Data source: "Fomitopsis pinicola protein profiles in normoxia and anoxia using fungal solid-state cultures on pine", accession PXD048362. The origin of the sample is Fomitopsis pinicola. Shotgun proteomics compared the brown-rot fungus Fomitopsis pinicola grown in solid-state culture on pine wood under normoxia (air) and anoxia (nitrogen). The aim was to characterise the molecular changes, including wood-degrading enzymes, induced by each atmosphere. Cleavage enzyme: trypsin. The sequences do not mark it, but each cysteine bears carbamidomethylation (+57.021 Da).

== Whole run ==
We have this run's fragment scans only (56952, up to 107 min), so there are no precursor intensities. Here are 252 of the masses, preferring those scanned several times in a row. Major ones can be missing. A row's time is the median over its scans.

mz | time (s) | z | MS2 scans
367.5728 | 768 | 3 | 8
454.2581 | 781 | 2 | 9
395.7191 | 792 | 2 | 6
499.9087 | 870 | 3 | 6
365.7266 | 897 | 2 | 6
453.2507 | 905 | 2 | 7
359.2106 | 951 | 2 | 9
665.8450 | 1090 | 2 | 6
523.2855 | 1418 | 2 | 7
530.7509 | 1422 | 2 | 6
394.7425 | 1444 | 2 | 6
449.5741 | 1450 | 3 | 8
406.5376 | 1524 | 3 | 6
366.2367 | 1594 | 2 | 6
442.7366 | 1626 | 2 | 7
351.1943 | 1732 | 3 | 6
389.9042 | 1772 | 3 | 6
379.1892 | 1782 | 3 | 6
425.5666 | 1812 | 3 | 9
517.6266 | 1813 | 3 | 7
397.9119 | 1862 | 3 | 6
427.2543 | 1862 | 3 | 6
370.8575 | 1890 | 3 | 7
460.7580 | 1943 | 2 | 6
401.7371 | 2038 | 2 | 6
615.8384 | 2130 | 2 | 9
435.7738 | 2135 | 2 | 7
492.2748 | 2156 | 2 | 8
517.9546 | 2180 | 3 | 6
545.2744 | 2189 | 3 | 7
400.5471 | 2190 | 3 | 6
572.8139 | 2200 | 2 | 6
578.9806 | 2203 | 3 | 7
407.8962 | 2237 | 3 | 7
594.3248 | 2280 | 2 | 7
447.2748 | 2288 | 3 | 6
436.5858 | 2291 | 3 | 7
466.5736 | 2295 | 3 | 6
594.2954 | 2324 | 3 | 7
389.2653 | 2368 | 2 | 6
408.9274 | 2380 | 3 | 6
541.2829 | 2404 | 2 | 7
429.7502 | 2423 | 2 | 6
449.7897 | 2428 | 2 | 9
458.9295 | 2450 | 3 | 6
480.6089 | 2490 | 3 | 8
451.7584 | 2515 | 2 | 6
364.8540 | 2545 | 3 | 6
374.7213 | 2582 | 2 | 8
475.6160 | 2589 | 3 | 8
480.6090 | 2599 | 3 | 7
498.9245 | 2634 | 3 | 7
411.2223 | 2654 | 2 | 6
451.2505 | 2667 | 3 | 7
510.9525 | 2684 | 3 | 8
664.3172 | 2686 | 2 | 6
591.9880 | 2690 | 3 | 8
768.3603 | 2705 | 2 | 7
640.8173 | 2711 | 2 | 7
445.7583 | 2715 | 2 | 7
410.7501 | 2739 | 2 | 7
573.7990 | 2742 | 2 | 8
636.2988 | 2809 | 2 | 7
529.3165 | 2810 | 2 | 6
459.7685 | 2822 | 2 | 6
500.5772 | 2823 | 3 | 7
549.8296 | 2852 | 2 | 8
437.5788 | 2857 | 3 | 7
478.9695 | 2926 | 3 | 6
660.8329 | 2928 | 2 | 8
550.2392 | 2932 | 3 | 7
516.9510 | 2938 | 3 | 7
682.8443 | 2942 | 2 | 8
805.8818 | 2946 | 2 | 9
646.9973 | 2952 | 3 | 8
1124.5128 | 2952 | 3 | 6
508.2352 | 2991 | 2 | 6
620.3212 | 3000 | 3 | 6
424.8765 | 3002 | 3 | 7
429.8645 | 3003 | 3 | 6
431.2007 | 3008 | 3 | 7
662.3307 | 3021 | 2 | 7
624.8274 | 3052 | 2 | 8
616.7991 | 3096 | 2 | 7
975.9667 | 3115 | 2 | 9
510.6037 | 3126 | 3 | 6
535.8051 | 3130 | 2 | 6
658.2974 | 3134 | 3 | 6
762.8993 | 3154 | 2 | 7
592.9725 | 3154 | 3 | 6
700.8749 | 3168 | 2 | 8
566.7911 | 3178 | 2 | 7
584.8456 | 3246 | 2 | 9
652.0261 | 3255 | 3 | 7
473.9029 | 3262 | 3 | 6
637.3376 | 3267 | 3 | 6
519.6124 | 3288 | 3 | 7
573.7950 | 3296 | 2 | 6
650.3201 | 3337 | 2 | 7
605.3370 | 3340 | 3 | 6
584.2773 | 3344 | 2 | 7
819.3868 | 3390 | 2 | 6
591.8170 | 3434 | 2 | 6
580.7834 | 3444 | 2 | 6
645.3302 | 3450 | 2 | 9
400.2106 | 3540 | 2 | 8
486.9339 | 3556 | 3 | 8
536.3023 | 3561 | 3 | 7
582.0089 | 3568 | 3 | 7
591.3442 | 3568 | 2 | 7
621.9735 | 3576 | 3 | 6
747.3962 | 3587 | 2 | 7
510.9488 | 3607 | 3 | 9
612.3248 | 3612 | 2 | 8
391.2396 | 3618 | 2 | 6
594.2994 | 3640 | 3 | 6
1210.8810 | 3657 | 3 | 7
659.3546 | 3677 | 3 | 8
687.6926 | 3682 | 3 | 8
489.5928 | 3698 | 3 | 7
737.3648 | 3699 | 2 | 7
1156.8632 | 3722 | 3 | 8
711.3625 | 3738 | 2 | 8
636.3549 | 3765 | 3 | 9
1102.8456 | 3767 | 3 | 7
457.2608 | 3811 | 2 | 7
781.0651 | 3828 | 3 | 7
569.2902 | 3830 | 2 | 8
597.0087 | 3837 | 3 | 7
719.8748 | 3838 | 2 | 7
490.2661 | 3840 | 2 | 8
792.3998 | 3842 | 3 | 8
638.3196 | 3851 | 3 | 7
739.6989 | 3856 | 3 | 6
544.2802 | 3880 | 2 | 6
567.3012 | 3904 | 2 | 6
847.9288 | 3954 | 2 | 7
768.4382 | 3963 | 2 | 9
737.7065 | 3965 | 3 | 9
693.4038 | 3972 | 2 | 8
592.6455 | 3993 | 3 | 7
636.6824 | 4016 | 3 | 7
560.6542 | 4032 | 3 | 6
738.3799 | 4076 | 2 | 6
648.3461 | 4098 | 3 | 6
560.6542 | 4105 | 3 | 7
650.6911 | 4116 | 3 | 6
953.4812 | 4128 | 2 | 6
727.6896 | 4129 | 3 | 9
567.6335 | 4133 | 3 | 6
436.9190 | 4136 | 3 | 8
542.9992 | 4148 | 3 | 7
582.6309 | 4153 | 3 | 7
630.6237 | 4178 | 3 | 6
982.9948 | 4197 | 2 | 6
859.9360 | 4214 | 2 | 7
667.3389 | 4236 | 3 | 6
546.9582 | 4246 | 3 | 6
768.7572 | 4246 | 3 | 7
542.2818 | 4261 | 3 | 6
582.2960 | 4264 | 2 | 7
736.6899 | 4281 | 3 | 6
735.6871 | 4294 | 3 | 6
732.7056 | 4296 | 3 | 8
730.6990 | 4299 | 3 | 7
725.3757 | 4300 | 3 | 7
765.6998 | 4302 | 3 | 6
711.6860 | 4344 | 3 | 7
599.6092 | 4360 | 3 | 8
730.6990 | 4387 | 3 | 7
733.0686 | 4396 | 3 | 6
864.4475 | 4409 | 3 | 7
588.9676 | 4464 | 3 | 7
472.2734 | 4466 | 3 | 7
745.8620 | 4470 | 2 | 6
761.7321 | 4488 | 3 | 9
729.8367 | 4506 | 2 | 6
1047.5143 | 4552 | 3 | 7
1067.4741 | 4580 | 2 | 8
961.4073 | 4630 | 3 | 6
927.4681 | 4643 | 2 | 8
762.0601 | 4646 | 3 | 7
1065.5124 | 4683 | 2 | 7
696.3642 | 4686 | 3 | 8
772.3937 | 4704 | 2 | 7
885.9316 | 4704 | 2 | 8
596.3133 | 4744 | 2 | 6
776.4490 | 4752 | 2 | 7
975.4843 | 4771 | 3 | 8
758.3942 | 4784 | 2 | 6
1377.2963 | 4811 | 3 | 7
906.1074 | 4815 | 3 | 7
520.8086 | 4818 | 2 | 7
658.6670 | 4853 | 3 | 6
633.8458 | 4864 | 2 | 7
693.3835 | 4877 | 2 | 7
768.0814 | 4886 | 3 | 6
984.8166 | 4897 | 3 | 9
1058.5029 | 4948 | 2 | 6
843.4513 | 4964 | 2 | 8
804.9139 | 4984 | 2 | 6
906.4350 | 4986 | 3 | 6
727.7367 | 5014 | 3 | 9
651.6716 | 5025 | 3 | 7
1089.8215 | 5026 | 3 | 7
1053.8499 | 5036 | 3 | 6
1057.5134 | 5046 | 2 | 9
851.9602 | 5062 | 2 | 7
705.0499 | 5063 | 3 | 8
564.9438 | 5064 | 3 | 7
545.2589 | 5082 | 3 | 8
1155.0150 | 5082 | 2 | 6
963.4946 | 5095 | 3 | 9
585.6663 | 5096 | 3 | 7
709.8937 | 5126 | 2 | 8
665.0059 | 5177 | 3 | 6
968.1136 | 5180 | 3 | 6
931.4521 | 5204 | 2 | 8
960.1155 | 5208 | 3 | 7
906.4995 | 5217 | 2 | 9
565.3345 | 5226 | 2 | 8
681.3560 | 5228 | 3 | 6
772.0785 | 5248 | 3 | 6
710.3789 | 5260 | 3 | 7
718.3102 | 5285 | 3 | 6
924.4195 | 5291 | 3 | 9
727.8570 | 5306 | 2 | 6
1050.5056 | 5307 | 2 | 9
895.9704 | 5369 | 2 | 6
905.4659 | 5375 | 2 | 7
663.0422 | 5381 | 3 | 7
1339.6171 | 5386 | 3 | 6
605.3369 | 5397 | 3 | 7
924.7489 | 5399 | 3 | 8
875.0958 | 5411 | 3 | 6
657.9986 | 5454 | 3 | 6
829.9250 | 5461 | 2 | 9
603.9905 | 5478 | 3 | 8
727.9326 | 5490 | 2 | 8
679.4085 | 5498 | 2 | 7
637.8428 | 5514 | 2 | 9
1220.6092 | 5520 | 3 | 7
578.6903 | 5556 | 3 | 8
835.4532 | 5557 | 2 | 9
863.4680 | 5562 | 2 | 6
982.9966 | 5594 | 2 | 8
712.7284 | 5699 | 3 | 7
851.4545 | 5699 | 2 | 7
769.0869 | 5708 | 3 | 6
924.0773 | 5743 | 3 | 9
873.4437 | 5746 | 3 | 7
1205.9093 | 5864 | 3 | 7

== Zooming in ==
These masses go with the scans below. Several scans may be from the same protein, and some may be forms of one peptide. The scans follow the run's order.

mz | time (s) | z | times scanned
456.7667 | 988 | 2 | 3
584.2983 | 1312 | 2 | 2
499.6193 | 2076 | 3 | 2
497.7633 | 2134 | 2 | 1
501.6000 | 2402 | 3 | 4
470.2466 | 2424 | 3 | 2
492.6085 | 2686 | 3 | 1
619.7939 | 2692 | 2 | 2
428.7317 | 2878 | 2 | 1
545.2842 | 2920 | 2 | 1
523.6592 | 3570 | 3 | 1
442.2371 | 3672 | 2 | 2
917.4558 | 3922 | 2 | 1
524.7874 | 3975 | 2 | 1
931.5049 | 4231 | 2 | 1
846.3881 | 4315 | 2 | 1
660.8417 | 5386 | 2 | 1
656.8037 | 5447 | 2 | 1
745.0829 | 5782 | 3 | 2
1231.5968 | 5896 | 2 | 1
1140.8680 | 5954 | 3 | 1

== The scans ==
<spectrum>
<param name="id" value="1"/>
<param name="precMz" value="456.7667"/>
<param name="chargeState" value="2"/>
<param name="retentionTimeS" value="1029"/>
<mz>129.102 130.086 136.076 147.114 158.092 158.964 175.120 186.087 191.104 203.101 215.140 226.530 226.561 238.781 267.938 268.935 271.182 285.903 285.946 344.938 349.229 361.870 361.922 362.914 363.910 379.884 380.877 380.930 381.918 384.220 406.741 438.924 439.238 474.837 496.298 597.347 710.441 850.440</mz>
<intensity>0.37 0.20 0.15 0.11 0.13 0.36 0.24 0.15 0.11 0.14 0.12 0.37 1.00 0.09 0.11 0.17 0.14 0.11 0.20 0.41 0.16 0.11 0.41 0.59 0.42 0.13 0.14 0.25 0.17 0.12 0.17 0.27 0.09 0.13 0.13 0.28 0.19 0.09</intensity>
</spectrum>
First choice: TTITIAHR
Conf.: 0.90
Interpreted peaks:
158.092,y1-NH3
175.120,y1
203.101,b2
496.298,y4
597.347,y5
710.441,y6

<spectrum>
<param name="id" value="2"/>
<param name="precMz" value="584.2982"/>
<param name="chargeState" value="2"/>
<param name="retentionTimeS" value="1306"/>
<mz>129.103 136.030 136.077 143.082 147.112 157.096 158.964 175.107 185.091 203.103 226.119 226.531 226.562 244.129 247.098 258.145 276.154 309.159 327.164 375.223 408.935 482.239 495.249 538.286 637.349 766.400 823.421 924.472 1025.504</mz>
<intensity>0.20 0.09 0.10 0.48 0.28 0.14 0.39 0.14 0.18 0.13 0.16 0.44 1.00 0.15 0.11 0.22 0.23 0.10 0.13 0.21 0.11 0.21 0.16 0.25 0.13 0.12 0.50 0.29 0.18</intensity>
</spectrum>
First choice: AATTGEVYVEK
Conf.: 0.99
Interpreted peaks:
129.103,y1-H2O
136.077,immonium Y
143.082,b2
147.112,y1
175.107,internal TT-CO
185.091,internal TT-H2O
203.103,internal TT
226.119,b3-H2O
244.129,b3
258.145,y2-H2O
276.154,y2
327.164,b4-H2O
375.223,y3
538.286,y4
637.349,y5
766.400,y6
823.421,y7
924.472,y8
1025.504,y9

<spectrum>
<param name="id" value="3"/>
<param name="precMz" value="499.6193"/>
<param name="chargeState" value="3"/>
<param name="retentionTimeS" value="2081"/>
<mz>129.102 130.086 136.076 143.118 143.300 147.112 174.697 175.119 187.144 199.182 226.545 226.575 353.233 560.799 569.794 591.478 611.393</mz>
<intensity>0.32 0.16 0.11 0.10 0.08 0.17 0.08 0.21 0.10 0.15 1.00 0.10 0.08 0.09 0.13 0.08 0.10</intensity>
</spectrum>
First choice: no confident match

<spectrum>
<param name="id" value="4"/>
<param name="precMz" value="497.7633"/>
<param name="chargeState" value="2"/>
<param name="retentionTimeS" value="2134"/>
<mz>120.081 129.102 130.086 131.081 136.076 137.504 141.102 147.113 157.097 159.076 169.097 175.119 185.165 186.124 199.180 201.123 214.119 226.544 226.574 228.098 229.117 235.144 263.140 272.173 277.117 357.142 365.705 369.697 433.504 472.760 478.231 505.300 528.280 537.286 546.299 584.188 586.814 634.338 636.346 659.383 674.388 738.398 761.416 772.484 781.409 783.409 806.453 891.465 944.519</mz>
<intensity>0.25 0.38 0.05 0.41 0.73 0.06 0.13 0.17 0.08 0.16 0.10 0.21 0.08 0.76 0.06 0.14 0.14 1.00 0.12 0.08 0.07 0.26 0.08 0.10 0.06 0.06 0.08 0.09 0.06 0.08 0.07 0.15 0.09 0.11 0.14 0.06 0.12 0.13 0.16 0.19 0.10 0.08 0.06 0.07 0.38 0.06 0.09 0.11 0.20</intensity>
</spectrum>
First choice: NVFESGTLK
Conf.: 0.98
Interpreted peaks:
120.081,immonium F
129.102,y1-H2O
130.086,y1-NH3
147.113,y1
186.124,a2
201.123,y4-NH3++
214.119,b2
505.300,y5
634.338,y6
781.409,y7

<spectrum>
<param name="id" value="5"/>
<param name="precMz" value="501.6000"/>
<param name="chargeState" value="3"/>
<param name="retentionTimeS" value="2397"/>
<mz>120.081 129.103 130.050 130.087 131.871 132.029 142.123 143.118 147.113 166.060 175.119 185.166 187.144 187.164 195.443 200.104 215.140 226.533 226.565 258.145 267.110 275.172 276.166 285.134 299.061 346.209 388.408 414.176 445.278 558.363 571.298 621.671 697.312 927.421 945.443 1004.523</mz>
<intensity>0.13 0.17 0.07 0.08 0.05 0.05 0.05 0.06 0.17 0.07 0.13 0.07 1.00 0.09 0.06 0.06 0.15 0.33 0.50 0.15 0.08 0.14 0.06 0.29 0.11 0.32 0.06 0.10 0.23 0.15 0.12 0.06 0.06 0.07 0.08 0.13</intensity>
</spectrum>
First choice: TIFHETSELVAQK
Conf.: 0.99
Interpreted peaks:
120.081,immonium F
129.103,y1-H2O
130.087,y1-NH3
147.113,y1
187.144,a2
200.104,internal AQ
215.140,b2
258.145,y2-NH3
267.110,internal HE
275.172,y2
285.134,internal FH
346.209,y3
414.176,internal FHE
445.278,y4
558.363,y5
571.298,y10++
927.421,b8-H2O
1004.523,y9

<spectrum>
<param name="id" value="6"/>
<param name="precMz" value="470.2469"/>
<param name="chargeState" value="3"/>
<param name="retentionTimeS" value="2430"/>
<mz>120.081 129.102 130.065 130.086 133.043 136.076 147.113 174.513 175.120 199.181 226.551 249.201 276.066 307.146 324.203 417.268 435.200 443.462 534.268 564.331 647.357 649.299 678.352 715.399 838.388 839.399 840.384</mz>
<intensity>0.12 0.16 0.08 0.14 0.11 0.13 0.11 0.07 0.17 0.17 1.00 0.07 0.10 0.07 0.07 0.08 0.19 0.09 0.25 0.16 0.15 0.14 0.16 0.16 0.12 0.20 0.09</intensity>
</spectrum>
First choice: YRDVILDVCQK
Conf.: 0.99
Interpreted peaks:
129.102,y1-H2O
130.086,y1-NH3
133.043,immonium C(cam)
136.076,immonium Y
147.113,y1
435.200,b3
534.268,b4
647.357,b5
649.299,y5

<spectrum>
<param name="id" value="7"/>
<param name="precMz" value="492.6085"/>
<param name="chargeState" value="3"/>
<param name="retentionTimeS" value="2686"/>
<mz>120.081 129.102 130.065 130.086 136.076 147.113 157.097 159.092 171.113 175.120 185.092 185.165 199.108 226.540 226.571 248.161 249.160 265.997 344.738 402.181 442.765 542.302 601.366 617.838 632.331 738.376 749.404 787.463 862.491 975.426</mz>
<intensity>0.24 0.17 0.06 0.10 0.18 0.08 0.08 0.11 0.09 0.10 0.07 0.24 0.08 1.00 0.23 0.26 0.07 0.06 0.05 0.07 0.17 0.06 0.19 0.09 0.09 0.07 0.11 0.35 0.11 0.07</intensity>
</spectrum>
First choice: VLYTHLTSVVDTK
Conf.: 0.90
Interpreted peaks:
129.102,y1-H2O
130.086,y1-NH3
136.076,immonium Y
147.113,y1
185.165,a2
248.161,y2
402.181,internal YTH
632.331,y11++
749.404,y7
862.491,y8

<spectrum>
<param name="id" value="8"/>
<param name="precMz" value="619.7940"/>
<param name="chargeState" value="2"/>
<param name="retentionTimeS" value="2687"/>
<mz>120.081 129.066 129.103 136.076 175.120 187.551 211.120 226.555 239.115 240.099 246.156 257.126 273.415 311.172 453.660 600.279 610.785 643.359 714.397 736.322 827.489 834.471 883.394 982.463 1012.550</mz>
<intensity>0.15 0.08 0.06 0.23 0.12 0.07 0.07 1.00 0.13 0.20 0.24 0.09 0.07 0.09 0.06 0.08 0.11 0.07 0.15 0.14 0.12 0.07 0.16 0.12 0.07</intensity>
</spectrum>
First choice: QQVFDPYDAR
Conf.: 0.99
Interpreted peaks:
120.081,immonium F
136.076,immonium Y
175.120,y1
239.115,b2-H2O
240.099,b2-NH3
246.156,y2
257.126,b2
600.279,b5-H2O
610.785,parent-H2O++
736.322,y6
883.394,y7
982.463,y8

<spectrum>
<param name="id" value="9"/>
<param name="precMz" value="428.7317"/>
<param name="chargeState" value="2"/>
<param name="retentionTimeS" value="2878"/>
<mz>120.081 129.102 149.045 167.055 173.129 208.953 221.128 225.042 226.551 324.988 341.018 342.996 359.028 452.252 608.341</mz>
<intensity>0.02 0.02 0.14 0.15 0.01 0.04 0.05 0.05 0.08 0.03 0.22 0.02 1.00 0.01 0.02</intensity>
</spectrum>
First choice: TFGVTFGK
Conf.: 0.90
Interpreted peaks:
120.081,immonium F
129.102,y1-H2O
221.128,a2
452.252,y4
608.341,y6

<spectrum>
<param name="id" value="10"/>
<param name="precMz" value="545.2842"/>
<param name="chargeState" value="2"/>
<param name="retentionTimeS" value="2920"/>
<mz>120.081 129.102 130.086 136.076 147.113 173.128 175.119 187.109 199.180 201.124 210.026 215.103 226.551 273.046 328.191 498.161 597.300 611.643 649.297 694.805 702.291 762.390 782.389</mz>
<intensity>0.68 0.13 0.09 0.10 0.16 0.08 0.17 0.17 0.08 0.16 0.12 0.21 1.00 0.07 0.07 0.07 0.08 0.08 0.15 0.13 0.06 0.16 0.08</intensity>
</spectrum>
Compared with scan 6, the neutral mass is about 319.17 Da lighter. Recurring here: that scan's y1 and y5. Moved by the same mass: scan 6's b4 to 215.103 (b2 here), b5 to 328.191 (b3 here).
First choice: DVILDVCQK
Conf.: 0.99
Interpreted peaks:
129.102,y1-H2O
130.086,y1-NH3
147.113,y1
187.109,a2
215.103,b2
328.191,b3
649.297,y5
762.390,y6

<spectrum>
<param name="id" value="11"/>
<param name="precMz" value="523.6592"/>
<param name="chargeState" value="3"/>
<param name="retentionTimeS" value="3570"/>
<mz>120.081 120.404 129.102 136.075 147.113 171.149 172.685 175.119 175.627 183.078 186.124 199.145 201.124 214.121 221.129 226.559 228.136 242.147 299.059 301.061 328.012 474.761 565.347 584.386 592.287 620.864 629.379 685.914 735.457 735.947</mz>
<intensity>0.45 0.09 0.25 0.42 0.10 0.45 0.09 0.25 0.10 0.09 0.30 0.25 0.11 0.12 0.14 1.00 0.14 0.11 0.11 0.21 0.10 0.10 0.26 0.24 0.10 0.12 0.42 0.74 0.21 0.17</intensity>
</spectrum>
First choice: VVIQYNIVRPVLR
Conf.: 0.90
Interpreted peaks:
136.075,immonium Y
171.149,a2
175.119,y1
199.145,b2
228.136,internal NI
565.347,y9++
620.864,y10-NH3++
629.379,y10++
685.914,y11++
735.457,y12++

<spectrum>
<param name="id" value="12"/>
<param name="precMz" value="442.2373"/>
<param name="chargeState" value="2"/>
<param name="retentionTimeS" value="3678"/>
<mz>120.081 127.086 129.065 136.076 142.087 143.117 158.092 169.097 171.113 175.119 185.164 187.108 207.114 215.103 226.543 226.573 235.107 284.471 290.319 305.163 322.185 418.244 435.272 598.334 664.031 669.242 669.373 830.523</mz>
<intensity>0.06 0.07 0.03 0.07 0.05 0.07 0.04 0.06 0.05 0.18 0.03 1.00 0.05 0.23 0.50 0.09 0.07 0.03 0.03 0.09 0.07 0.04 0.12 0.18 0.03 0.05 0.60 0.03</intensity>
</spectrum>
First choice: DVAYIFR
Conf.: 0.99
Interpreted peaks:
120.081,immonium F
136.076,immonium Y
143.117,internal VA-CO
158.092,y1-NH3
171.113,internal VA
175.119,y1
187.108,a2
207.114,internal AY-CO
215.103,b2
235.107,internal AY
305.163,y2-NH3
322.185,y2
418.244,y3-NH3
435.272,y3
598.334,y4
669.373,y5

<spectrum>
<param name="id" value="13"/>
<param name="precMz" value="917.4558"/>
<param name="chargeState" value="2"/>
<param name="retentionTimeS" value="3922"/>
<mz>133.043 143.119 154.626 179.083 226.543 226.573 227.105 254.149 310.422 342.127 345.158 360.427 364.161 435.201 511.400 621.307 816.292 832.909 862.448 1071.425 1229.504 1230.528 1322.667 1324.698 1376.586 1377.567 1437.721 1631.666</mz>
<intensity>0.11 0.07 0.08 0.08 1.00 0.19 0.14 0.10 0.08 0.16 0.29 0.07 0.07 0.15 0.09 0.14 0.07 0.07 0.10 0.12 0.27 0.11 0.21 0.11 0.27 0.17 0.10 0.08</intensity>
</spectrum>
First choice: AVPEDPSYLQISVACGK
Conf.: 0.90
Interpreted peaks:
133.043,immonium C(cam)
143.119,a2
364.161,y3
435.201,y4
621.307,y6
862.448,y8
1322.667,y12
1437.721,y13

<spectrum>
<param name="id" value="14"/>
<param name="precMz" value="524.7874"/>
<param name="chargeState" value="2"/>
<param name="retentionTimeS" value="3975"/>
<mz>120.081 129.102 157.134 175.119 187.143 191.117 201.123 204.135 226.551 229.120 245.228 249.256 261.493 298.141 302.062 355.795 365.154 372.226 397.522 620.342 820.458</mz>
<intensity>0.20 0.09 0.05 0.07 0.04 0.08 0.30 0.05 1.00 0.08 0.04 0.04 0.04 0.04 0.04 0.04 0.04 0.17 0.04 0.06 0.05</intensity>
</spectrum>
First choice: DLSITFPAGK
Conf.: 0.90
Interpreted peaks:
120.081,immonium F
129.102,y1-H2O
201.123,a2
204.135,y2
229.120,b2
298.141,b3-H2O
372.226,y4
620.342,y6
820.458,y8

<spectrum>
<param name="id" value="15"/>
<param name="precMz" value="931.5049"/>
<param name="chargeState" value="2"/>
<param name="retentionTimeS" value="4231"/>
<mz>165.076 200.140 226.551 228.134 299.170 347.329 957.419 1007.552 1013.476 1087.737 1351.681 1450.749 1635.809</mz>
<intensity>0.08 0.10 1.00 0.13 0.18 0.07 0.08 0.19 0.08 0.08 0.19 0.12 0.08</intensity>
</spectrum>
First choice: NIALVSQEPTLYSGTIR
Conf.: 0.90
Interpreted peaks:
200.140,a2
228.134,b2
299.170,b3
1007.552,y9
1351.681,y12
1450.749,y13

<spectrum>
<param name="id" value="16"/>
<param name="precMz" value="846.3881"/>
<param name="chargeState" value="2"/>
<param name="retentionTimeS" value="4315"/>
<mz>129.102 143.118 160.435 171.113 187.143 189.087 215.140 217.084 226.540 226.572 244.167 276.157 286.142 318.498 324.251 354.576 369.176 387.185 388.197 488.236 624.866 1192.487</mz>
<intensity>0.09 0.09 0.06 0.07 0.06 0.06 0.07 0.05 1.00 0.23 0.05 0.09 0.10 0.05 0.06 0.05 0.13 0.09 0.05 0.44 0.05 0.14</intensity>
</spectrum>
First choice: GLDTIEDDMTLPDEK
Conf.: 0.90
Interpreted peaks:
129.102,y1-H2O
143.118,a2
171.113,b2
276.157,y2
286.142,b3
369.176,b4-H2O
387.185,b4
488.236,y4
1192.487,y10

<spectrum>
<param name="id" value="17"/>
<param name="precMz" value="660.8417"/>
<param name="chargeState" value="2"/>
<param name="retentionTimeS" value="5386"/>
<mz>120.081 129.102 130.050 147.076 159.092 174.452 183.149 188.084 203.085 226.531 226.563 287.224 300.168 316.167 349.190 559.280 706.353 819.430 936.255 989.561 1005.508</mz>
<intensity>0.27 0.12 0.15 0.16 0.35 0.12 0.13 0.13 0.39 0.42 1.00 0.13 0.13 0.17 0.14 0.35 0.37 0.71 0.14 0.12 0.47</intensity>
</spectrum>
First choice: MALWLFPEGTR
Conf.: 0.99
Interpreted peaks:
120.081,immonium F
159.092,immonium W
203.085,b2
300.168,internal LW
316.167,b3
559.280,y5
706.353,y6
819.430,y7
1005.508,y8

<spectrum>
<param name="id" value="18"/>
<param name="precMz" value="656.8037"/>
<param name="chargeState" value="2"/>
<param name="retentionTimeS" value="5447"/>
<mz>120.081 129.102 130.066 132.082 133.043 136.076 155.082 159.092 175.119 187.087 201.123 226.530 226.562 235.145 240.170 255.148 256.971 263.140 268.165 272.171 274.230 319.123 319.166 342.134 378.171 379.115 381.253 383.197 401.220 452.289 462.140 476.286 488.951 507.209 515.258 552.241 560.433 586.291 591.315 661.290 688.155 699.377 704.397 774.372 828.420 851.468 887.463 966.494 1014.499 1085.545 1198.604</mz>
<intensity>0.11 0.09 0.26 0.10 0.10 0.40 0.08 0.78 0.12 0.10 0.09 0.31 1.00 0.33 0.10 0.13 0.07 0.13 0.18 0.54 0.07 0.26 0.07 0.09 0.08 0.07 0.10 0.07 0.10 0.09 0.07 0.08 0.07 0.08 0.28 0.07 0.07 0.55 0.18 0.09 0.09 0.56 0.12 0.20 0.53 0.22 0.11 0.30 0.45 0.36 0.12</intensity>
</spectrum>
First choice: CWDFLDLTSR
Conf.: 0.99
Interpreted peaks:
120.081,immonium F
133.043,a1
159.092,immonium W
175.119,y1
319.123,a2
462.140,b3
476.286,y4
591.315,y5
704.397,y6
851.468,y7
966.494,y8

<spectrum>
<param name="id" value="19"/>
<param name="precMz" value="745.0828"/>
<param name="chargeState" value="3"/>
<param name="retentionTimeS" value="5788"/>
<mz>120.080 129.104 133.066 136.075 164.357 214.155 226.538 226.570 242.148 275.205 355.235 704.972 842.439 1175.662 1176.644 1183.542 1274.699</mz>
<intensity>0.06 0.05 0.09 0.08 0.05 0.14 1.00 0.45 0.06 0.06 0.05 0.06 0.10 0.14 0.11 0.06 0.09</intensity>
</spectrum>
First choice: QLLVEYNVVTEELLSLDKK
Conf.: 0.90
Interpreted peaks:
136.075,immonium Y
214.155,a2
242.148,b2
275.205,y2
355.235,b3
842.439,b7-H2O
1175.662,y10
1274.699,y11

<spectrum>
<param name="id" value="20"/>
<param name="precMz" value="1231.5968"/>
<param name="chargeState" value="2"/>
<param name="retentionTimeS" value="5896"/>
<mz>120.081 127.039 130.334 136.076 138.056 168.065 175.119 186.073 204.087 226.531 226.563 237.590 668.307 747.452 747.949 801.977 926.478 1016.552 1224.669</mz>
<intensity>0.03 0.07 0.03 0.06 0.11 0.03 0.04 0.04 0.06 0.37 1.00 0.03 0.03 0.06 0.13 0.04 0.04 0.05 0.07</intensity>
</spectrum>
First choice: none found

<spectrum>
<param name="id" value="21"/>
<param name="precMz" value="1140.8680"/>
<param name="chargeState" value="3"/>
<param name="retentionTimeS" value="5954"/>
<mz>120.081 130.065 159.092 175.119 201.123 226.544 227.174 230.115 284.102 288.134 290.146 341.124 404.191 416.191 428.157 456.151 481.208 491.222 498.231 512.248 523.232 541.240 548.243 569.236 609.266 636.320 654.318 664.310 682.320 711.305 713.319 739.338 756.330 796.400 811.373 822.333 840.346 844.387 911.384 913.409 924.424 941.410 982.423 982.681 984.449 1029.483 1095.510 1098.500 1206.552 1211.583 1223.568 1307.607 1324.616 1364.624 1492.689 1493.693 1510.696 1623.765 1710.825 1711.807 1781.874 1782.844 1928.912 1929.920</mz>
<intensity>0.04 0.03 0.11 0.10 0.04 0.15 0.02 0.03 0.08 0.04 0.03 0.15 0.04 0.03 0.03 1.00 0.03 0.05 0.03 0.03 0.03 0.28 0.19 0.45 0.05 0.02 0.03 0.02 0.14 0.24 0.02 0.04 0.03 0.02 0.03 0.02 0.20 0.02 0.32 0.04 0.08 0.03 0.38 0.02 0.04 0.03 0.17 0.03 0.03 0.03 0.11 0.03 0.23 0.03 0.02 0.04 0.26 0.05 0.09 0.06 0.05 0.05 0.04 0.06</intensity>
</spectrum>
First choice: no peptide assigned

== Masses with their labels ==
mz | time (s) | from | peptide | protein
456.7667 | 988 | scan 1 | TTITIAHR | ABC multidrug transporter MDR1 (S8ELP5)
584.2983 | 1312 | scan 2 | AATTGEVYVEK | Squalene synthase (S8ED48)
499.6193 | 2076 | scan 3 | unassigned | -
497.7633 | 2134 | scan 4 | NVFESGTLK | 1-acyl-sn-glycerol-3-phosphate acyltransferase (S8E5V4)
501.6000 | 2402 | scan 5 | TIFHETSELVAQK | Triosephosphate isomerase (S8FUL8)
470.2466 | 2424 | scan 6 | YRDVILDVCQK | Squalene synthase (S8ED48)
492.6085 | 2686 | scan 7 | VLYTHLTSVVDTK | G-protein alpha subunit (S8ERB1)
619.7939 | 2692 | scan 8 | QQVFDPYDAR | Squalene synthase (S8ED48)
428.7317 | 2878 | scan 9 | TFGVTFGK | G-protein alpha subunit (S8ERB1)
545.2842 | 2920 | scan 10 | DVILDVCQK | Squalene synthase (S8ED48)
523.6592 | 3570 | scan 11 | VVIQYNIVRPVLR | G-protein alpha subunit (S8ERB1)
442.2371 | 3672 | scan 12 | DVAYIFR | Squalene synthase (S8ED48)
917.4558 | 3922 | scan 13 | AVPEDPSYLQISVACGK | Squalene synthase (S8ED48)
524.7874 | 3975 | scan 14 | DLSITFPAGK | ABC multidrug transporter MDR1 (S8ELP5)
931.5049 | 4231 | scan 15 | NIALVSQEPTLYSGTIR | ABC multidrug transporter MDR1 (S8ELP5)
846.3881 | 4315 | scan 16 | GLDTIEDDMTLPDEK | Squalene synthase (S8ED48)
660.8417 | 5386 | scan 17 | MALWLFPEGTR | 1-acyl-sn-glycerol-3-phosphate acyltransferase (S8E5V4)
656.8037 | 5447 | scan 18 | CWDFLDLTSR | Squalene synthase (S8ED48)
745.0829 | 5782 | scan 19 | QLLVEYNVVTEELLSLDKK | Squalene synthase (S8ED48)
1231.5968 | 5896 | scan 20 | unassigned | -
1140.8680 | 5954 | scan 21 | unassigned | -

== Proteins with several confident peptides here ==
- Scans 1, 14 and 15: 3 peptides of ABC multidrug transporter MDR1 (FOMPIDRAFT_1021469, S8ELP5, Fomitopsis schrenkii). These scans cover residues 446-455, 624-631 and 1161-1177 of its 1330 residues.
- Scans 2, 6, 8, 10, 12, 13, 16, 18 and 19: 9 peptides of Squalene synthase (FOMPIDRAFT_1023447, S8ED48, Fomitopsis schrenkii). These scans cover residues 52-61, 87-101, 131-160, 172-182, 361-367, 377-393 and 416-425 of its 498 residues.
- Scans 4 and 17: 2 peptides of 1-acyl-sn-glycerol-3-phosphate acyltransferase (FOMPIDRAFT_1024484, S8E5V4, Fomitopsis schrenkii). These scans cover residues 173-183 and 224-232 of its 365 residues.
- Scans 7, 9 and 11: 3 peptides of G-protein alpha subunit (FOMPIDRAFT_67446, S8ERB1, Fomitopsis schrenkii). These scans cover residues 108-120, 230-237 and 496-508 of its 532 residues.